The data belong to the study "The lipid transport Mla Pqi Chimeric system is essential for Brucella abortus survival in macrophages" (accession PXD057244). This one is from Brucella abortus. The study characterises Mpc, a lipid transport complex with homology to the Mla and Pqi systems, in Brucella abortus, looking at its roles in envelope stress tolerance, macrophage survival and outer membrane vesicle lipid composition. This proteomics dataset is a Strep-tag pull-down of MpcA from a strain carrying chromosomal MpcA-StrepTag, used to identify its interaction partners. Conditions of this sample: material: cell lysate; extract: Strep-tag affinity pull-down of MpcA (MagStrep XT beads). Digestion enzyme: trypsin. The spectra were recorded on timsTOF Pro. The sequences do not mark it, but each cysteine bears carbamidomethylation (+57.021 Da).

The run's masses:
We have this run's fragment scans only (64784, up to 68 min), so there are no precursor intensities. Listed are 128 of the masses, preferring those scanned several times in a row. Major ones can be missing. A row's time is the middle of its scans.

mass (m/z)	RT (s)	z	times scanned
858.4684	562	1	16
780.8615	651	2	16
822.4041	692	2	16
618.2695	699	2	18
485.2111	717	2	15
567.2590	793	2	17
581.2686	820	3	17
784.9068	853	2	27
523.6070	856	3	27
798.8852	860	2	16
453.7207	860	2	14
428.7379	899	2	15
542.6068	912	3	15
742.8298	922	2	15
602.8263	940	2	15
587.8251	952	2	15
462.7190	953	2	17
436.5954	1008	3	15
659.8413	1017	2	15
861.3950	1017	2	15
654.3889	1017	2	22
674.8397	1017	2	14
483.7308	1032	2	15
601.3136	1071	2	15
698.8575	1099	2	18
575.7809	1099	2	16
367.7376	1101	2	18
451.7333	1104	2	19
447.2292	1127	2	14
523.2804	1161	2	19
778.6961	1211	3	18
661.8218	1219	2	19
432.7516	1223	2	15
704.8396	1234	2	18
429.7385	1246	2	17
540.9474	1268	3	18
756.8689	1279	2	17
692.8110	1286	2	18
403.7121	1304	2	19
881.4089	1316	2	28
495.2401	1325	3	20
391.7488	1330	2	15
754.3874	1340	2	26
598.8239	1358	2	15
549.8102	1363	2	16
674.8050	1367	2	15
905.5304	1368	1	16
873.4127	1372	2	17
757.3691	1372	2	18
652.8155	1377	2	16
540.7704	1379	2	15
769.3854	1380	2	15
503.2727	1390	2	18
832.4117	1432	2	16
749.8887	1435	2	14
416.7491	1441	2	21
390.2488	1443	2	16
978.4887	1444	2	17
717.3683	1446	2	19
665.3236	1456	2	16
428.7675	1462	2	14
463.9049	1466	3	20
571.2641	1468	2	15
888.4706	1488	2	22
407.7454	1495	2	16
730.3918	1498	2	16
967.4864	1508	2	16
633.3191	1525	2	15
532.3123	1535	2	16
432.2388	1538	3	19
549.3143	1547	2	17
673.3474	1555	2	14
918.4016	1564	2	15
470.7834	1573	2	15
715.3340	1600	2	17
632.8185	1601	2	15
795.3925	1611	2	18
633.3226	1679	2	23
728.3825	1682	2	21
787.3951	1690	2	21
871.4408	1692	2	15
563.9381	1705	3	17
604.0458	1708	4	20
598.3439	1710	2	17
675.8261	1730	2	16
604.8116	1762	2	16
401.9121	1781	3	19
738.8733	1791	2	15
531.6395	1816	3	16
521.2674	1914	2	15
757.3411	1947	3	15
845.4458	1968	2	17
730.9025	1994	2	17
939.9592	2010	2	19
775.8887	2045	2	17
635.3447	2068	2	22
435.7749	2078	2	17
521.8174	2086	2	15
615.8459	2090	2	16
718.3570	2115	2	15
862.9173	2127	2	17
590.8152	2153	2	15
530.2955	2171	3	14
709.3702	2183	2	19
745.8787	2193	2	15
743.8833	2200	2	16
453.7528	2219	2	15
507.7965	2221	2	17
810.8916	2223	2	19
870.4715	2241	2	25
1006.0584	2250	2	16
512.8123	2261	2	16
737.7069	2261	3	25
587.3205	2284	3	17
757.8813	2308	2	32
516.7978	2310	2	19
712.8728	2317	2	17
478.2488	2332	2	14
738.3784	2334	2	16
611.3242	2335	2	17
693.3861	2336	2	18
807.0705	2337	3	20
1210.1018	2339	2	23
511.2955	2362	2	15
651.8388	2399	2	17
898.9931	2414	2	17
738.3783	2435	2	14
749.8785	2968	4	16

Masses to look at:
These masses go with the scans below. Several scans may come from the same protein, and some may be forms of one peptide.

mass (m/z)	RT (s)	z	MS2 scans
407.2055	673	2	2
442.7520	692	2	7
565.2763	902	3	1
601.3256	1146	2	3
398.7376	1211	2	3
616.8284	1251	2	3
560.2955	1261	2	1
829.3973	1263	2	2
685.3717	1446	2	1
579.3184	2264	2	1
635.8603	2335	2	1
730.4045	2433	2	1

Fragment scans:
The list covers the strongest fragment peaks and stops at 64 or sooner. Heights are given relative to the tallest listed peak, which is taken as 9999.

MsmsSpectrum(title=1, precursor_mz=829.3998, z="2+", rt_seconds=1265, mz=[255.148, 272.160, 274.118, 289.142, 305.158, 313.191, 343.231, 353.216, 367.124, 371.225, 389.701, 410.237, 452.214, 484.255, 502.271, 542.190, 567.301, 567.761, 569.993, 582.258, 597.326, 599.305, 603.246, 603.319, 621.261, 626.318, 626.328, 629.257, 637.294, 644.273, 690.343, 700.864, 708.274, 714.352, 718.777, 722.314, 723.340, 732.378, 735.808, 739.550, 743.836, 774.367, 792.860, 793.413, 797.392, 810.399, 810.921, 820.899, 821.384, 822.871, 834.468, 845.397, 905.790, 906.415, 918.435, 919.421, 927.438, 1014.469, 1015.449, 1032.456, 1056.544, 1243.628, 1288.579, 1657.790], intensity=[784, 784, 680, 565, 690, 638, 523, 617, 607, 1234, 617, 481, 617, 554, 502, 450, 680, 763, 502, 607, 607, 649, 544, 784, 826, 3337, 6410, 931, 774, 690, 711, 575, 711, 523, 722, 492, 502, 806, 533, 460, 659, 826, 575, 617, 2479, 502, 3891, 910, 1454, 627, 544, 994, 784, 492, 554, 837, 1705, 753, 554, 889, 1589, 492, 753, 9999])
Fragment ions: 272.16 is b3, 353.22 is b4-18, 371.23 is b4, 452.21 is int PPQE, 484.26 is b5-18, 502.27 is b5, 603.32 is b6, 626.33 is y5, 644.27 is y11^2, 714.35 is b7-18, 723.34 is y6-17, 797.39 is y7, 820.90 is precursor-17^2, 918.44 is b9, 1014.47 is b10-18, 1015.45 is b10-17, 1032.46 is b10, 1657.79 is precursor
Peptide: IGTVMTEEGNPPQER, 0.99

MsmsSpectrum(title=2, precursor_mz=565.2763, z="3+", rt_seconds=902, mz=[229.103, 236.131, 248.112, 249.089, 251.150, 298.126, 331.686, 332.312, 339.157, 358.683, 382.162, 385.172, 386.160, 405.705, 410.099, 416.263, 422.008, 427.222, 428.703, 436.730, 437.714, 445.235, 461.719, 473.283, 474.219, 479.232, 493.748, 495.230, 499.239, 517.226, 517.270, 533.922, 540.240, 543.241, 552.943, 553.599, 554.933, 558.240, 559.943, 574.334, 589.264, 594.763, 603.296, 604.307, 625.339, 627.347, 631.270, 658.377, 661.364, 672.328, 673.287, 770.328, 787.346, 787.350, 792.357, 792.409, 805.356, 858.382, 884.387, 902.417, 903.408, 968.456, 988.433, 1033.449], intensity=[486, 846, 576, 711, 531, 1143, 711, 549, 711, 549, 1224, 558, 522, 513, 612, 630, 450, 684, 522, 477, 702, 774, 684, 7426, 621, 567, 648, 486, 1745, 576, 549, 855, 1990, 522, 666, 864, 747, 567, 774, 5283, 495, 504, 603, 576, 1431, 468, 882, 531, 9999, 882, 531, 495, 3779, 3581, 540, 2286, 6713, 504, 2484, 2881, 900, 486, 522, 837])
Fragment ions: 229.10 is int PM, 248.11 is b2-18, 251.15 is int HI, 385.17 is b3-18, 386.16 is b3-17, 416.26 is y4, 445.24 is y9^2, 473.28 is y5, 493.75 is y10-18^2, 499.24 is b4-17, 517.23 is b9^2, 574.33 is y6, 603.30 is b5, 631.27 is b12-17^2, 661.36 is y7, 672.33 is b6-18, 787.35 is b7-18, 792.41 is y8, 805.36 is b7, 884.39 is b8-18, 902.42 is b8, 1033.45 is b9
Peptide: QHHISSDPMSTGAAVR, 0.90

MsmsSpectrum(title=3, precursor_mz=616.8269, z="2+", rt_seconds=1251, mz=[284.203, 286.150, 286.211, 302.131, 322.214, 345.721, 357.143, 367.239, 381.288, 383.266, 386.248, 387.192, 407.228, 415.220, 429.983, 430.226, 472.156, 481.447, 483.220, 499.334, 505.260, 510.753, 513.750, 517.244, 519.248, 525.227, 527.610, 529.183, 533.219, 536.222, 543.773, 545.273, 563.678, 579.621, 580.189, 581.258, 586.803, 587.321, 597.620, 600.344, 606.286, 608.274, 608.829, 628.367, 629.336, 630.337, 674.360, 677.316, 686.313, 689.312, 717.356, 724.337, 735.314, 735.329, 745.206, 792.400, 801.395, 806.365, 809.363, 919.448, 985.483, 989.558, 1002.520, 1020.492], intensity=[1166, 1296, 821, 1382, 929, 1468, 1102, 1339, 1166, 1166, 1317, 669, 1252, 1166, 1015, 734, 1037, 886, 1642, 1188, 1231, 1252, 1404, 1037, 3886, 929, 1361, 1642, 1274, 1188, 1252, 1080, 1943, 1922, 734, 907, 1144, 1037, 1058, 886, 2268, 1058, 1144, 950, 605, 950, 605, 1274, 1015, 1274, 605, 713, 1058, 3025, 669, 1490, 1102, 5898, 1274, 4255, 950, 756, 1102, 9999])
Fragment ions: 286.15 is y2-18, 286.21 is a3, 415.22 is int TLAE, 510.75 is y9^2, 519.25 is y4, 606.29 is y5, 735.33 is y6, 806.37 is y7, 919.45 is y8, 1020.49 is y9
Peptide: LVTLAESSQER, 0.99

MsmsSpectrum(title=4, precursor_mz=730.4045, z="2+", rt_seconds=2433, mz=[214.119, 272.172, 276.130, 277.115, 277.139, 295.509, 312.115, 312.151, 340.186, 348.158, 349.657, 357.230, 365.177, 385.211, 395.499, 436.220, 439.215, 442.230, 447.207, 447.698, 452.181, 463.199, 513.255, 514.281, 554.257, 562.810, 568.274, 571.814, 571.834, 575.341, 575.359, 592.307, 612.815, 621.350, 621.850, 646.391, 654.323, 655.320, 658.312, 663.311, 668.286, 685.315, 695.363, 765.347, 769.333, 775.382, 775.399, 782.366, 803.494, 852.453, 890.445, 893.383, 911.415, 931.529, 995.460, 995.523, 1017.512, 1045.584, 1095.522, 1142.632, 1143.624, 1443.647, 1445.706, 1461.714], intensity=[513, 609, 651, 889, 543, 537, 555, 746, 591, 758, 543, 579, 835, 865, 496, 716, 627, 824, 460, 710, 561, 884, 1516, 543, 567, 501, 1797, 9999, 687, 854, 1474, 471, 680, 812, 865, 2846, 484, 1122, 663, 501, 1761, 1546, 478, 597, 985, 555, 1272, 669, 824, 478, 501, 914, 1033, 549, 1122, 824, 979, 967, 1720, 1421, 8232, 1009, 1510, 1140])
Fragment ions: 514.28 is y10-18^2, 562.81 is y11-18^2, 568.27 is int PNEGVA, 571.81 is y11^2, 575.36 is y5, 621.35 is y12^2, 621.85 is y12^2 13C, 646.39 is y6, 658.31 is b6, 931.53 is y9, 1045.58 is y10, 1142.63 is y11
Peptide: AFVPNEGVAPAFLK, 0.99

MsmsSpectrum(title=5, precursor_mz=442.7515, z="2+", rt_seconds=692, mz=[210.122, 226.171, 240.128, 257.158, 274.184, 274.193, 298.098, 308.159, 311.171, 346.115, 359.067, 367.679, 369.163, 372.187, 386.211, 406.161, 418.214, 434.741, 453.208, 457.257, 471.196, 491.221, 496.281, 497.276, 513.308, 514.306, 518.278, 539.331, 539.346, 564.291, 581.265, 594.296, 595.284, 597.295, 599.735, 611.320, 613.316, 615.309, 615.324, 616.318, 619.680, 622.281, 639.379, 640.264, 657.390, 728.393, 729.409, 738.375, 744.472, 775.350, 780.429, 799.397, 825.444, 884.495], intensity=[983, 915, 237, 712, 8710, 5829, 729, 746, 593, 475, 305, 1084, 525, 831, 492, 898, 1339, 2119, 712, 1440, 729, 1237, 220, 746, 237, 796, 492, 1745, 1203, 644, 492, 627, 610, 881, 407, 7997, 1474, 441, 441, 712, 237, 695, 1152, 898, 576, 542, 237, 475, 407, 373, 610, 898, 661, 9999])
Fragment ions: 257.16 is y2-17, 274.18 is y2, 308.16 is y5^2, 372.19 is y3-17, 496.28 is b4, 594.30 is b5-17, 597.30 is y5-18, 611.32 is b5, 615.31 is y5, 728.39 is y6, 884.50 is precursor
Peptide: RIPEDVR, 0.95

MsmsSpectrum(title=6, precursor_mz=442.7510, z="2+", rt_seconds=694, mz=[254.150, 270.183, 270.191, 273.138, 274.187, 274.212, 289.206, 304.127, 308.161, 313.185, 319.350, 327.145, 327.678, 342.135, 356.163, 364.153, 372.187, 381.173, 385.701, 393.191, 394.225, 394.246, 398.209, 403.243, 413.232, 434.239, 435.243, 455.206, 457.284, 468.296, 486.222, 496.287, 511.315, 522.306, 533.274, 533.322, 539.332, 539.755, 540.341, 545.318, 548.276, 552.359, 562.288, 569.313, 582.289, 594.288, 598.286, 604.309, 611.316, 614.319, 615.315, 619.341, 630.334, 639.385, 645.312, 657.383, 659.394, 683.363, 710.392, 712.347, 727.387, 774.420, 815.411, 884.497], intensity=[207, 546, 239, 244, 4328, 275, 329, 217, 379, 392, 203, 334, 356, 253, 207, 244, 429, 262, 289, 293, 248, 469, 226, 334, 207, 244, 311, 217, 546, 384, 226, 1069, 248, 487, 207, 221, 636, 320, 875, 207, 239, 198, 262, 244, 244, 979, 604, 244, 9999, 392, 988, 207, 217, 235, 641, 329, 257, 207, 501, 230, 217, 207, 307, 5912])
The same precursor as scan 5 and at about the same time. The peaks in common include that scan's b4, b5, y2, y5 and y5^2.
Fragment ions: 270.19 is b2, 274.19 is y2, 308.16 is y5^2, 372.19 is y3-17, 434.24 is precursor-17^2, 468.30 is a4, 496.29 is b4, 594.29 is b5-17, 598.29 is y5-17, 611.32 is b5, 615.32 is y5, 710.39 is b6, 884.50 is precursor
Peptide: RIPEDVR, 0.85

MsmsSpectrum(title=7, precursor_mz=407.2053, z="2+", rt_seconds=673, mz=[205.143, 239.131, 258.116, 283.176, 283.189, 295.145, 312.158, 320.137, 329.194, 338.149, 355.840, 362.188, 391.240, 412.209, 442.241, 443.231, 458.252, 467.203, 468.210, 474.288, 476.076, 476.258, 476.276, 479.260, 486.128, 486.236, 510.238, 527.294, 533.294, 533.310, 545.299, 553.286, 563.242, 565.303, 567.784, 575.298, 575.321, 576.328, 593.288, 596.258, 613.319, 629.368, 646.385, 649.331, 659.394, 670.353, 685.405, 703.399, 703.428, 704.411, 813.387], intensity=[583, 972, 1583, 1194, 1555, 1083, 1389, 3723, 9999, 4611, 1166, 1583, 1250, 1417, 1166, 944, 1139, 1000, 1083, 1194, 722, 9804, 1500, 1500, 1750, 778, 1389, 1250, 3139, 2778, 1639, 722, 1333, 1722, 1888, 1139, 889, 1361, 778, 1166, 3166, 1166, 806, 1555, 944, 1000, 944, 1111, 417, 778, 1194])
Fragment ions: 320.14 is b3-18, 329.19 is y3, 338.15 is b3, 458.25 is y4-18, 467.20 is b4-18, 476.26 is y4, 613.32 is y5
Peptide: EAHFPGR, 0.95

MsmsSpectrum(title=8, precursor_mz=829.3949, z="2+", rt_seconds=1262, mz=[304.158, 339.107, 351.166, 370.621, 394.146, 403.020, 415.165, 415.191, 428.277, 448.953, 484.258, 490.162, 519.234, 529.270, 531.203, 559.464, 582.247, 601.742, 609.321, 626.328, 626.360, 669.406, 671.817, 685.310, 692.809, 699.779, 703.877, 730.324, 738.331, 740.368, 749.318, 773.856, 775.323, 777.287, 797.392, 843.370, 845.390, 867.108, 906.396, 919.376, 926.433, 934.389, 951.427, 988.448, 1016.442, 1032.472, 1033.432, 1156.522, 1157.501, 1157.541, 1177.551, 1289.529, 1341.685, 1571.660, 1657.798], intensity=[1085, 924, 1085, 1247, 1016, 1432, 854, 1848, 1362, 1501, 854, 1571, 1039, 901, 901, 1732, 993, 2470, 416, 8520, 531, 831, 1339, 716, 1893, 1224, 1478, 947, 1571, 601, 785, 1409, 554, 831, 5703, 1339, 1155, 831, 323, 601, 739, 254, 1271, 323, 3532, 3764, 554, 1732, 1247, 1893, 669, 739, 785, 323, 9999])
Same precursor as scan 1 and at about the same time. The peaks in common include scan 1's b10, y5 and y7.
Fragment ions: 304.16 is y2, 415.19 is y3-17, 484.26 is b5-18, 519.23 is y9-18^2, 529.27 is y4, 626.33 is y5, 685.31 is y12-17^2, 740.37 is y6, 797.39 is y7, 926.43 is y8, 1032.47 is b10, 1156.52 is y10
Peptide: IGTVMTEEGNPPQER, 0.99

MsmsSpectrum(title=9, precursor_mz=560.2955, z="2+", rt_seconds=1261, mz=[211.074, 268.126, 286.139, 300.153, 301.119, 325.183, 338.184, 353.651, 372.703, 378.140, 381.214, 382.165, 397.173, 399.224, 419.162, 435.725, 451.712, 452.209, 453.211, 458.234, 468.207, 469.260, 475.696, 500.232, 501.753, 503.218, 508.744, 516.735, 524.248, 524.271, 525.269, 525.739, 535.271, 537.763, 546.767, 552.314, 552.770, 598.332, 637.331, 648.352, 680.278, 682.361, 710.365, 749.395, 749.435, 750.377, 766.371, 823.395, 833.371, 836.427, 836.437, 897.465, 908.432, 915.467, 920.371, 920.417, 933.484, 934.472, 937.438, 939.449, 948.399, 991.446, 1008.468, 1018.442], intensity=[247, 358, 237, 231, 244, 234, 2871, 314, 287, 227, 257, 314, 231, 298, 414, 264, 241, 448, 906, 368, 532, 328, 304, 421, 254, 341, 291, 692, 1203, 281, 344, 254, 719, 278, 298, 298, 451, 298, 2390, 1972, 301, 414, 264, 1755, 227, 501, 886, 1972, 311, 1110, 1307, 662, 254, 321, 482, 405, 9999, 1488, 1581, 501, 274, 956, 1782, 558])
Fragment ions: 286.14 is int PST, 399.22 is int PSTI, 458.23 is y8-18^2, 535.27 is y4, 648.35 is y5, 749.40 is y6, 836.43 is y7, 915.47 is y8-18, 933.48 is y8
Peptide: SVPSTICTVR, 0.99
Further peaks fit a co-eluting peptide: IANGELADYR, charge 2, m/z 561.28; its peaks: 338.18 is y2, 453.21 is y3, 524.25 is y4, 637.33 is y5, 766.37 is y6, 823.40 is y7, 937.44 is y8

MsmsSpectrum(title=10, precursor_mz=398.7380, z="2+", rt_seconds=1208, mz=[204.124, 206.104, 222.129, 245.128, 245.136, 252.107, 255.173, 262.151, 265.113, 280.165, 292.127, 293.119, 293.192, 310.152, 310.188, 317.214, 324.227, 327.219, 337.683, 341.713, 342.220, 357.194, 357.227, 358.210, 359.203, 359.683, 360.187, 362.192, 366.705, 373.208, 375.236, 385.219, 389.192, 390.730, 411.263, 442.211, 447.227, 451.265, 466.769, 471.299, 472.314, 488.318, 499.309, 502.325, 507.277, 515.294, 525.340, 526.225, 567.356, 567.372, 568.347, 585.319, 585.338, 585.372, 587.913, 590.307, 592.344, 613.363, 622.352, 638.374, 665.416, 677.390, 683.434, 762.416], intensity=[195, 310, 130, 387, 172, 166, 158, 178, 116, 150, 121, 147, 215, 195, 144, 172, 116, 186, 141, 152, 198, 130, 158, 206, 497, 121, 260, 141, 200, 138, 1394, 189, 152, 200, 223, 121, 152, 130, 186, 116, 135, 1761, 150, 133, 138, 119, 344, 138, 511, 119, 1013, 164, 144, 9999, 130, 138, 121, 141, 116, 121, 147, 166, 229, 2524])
Fragment ions: 245.13 is y2-17, 262.15 is y2, 292.13 is b3-17, 293.19 is y5^2, 324.23 is int PLL, 341.71 is y6^2, 357.23 is y3-18, 358.21 is y3-17, 375.24 is y3, 411.26 is int PLLS, 471.30 is y4-17, 488.32 is y4, 567.36 is y5-18, 568.35 is y5-17, 585.37 is y5, 622.35 is b6
Peptide: NPPLLSR, 0.99

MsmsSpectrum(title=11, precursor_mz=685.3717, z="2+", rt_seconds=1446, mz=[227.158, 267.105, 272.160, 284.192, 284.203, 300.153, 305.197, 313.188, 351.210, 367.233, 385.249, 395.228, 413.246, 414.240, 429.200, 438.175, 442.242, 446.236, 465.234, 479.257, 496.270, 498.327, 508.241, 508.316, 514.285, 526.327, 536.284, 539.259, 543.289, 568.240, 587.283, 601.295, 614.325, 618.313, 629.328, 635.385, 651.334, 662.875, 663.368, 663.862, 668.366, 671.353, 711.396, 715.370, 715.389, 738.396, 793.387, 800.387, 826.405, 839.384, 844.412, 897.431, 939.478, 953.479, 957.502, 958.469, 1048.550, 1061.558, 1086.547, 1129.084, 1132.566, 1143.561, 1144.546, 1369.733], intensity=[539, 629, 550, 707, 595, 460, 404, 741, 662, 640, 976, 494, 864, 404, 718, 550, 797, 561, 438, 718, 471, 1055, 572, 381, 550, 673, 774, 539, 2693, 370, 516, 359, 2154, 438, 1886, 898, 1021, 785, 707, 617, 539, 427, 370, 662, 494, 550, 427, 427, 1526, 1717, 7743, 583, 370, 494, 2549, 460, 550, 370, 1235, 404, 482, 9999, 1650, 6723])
Fragment ions: 284.19 is b3, 395.23 is b4-18, 413.25 is b4, 429.20 is int GEIE, 442.24 is y4, 479.26 is y9^2, 498.33 is a5, 508.32 is b5-18, 526.33 is b5, 543.29 is y5, 614.33 is y6, 715.37 is y7, 738.40 is b7-18, 826.41 is y8-18, 844.41 is y8, 939.48 is y9-18, 957.50 is y9, 1086.55 is y10, 1143.56 is y11, 1369.73 is precursor
Peptide: LLGEIETATHGTK, 0.99

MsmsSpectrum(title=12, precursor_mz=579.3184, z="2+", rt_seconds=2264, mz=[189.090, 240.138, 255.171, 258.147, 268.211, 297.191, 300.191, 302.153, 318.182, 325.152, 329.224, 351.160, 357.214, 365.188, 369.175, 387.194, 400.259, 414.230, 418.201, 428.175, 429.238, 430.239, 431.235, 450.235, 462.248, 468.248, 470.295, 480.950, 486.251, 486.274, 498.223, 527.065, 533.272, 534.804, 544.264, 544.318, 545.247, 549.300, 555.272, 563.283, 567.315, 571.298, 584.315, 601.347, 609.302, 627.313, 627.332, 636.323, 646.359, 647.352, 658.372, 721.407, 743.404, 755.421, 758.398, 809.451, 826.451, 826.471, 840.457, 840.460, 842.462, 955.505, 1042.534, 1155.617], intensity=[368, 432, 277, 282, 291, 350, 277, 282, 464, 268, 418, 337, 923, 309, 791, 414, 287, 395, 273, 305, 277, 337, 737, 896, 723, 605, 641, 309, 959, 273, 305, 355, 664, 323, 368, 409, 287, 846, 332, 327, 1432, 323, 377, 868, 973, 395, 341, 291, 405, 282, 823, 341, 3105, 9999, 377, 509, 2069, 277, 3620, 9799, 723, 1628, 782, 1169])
Fragment ions: 318.18 is b3, 533.27 is y4, 646.36 is y5, 743.40 is y6, 840.46 is y7
Peptide: FGLPPLTEQR, 0.70

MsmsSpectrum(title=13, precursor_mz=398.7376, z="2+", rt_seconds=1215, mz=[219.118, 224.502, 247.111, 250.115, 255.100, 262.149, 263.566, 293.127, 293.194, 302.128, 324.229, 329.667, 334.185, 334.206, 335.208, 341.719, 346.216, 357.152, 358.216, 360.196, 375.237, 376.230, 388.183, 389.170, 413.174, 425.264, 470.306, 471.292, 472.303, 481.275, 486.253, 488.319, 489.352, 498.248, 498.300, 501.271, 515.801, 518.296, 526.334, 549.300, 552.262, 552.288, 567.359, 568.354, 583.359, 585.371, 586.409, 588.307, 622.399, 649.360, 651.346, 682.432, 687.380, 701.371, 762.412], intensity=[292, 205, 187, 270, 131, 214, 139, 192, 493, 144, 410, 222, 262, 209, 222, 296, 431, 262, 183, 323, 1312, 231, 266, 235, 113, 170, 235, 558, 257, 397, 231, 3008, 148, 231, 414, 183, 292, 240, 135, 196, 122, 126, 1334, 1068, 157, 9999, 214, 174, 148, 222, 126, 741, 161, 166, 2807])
Same precursor as scan 10 and at about the same time. Shared peaks include scan 10's y2, y3, y4, y5, y5^2 and y6^2.
Fragment ions: 262.15 is y2, 293.19 is y5^2, 324.23 is int PLL, 341.72 is y6^2, 358.22 is y3-17, 375.24 is y3, 470.31 is y4-18, 471.29 is y4-17, 488.32 is y4, 518.30 is b5-17, 567.36 is y5-18, 568.35 is y5-17, 585.37 is y5, 682.43 is y6
Peptide: NPPLLSR, 0.99

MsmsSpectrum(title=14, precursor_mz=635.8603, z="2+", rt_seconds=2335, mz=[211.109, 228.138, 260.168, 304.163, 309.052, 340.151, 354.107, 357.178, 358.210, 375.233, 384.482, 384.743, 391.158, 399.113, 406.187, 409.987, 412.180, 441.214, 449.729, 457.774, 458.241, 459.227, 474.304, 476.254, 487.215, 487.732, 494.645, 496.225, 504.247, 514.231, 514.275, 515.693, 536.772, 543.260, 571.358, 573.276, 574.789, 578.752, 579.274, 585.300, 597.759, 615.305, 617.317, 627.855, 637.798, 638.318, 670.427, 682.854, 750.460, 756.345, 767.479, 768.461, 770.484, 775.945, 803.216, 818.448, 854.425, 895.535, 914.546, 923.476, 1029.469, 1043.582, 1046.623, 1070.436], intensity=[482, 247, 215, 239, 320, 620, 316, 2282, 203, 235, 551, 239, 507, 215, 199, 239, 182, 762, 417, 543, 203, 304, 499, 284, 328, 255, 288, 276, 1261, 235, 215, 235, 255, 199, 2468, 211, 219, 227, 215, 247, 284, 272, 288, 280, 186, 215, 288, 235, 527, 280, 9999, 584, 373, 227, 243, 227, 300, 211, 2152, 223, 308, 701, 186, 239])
Fragment ions: 211.11 is b2-17, 228.14 is b2, 340.15 is b3-17, 357.18 is b3, 358.21 is y3-17, 375.23 is y3, 457.77 is y8^2, 474.30 is y4, 476.25 is a4, 487.22 is b4-17, 504.25 is b4, 571.36 is y5, 670.43 is y6, 750.46 is y7-17, 767.48 is y7, 914.55 is y8, 1043.58 is y9
Peptide: LNEFPVPVVTR, 0.99

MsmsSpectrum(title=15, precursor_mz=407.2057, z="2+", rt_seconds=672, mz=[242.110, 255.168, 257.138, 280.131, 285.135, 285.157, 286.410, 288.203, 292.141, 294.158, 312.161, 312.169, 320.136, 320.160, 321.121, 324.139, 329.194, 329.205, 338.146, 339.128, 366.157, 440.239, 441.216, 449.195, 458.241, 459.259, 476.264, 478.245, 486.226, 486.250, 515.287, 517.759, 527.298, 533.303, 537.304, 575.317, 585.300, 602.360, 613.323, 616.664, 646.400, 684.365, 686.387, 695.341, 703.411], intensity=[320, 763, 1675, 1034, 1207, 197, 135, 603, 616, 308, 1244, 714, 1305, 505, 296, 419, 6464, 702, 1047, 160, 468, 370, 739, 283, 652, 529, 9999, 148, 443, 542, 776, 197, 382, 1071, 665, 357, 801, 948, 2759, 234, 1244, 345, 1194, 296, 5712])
The same precursor as scan 7 and at about the same time. Recurring here: scan 7's b3, y3, y4 and y5.
Fragment ions: 285.14 is int HF, 312.17 is y3-17, 320.14 is b3-18, 329.19 is y3, 338.15 is b3, 476.26 is y4, 613.32 is y5, 684.37 is y6
Peptide: EAHFPGR, 0.99

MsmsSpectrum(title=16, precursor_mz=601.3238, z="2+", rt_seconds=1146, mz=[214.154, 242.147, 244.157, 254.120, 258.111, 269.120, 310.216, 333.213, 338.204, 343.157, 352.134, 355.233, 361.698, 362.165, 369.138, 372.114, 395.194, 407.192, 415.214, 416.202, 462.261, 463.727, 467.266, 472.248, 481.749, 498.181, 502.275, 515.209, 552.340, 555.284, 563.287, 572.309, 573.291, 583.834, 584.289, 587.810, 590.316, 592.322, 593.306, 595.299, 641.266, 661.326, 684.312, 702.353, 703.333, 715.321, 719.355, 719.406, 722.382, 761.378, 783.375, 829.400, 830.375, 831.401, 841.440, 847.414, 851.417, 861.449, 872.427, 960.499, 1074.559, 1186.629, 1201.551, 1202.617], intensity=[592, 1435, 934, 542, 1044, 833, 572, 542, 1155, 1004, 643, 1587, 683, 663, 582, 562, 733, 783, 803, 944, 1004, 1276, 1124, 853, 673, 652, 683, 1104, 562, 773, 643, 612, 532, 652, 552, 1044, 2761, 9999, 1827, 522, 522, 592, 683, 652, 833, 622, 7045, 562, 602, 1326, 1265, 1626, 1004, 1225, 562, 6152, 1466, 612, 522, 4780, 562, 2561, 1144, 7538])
Fragment ions: none made
Peptide: no reliable match

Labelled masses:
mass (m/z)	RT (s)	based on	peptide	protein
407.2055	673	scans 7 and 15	EAHFPGR	Mth938-like domain-containing protein (Q57DL5)
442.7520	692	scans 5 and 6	RIPEDVR	Mth938-like domain-containing protein (Q57DL5)
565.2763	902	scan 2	QHHISSDPMSTGAAVR	Mth938-like domain-containing protein (Q57DL5)
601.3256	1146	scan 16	unlabelled	-
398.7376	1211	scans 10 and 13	NPPLLSR	Mth938-like domain-containing protein (Q57DL5)
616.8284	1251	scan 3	LVTLAESSQER	hsdS
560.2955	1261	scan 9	SVPSTICTVR	hsdS
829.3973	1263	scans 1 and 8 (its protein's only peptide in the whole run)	IGTVMTEEGNPPQER	Uncharacterized protein (Q578C1) (rests on one peptide)
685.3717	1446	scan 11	LLGEIETATHGTK	hsdS
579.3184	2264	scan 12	FGLPPLTEQR (uncertain)	hsdS, if the peptide is right
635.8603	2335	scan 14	LNEFPVPVVTR	hsdS
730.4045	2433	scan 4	AFVPNEGVAPAFLK	hsdS

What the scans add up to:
- Scans 2, 5, 6, 7, 10, 13 and 15: 4 peptides of Mth938-like domain-containing protein (BruAb1_0904, Q57DL5). These scans cover residues 9-15, 51-57, 83-89 and 94-109 of its 129 residues.
- Scans 3, 4, 9, 11 and 14: 5 peptides of HsdS, type I restriction-modification system, S subunit (hsdS, Q578W5). These scans cover residues 276-285, 294-307, 317-329, 336-346 and 352-362 of its 407 residues. Scan 12 may belong here too.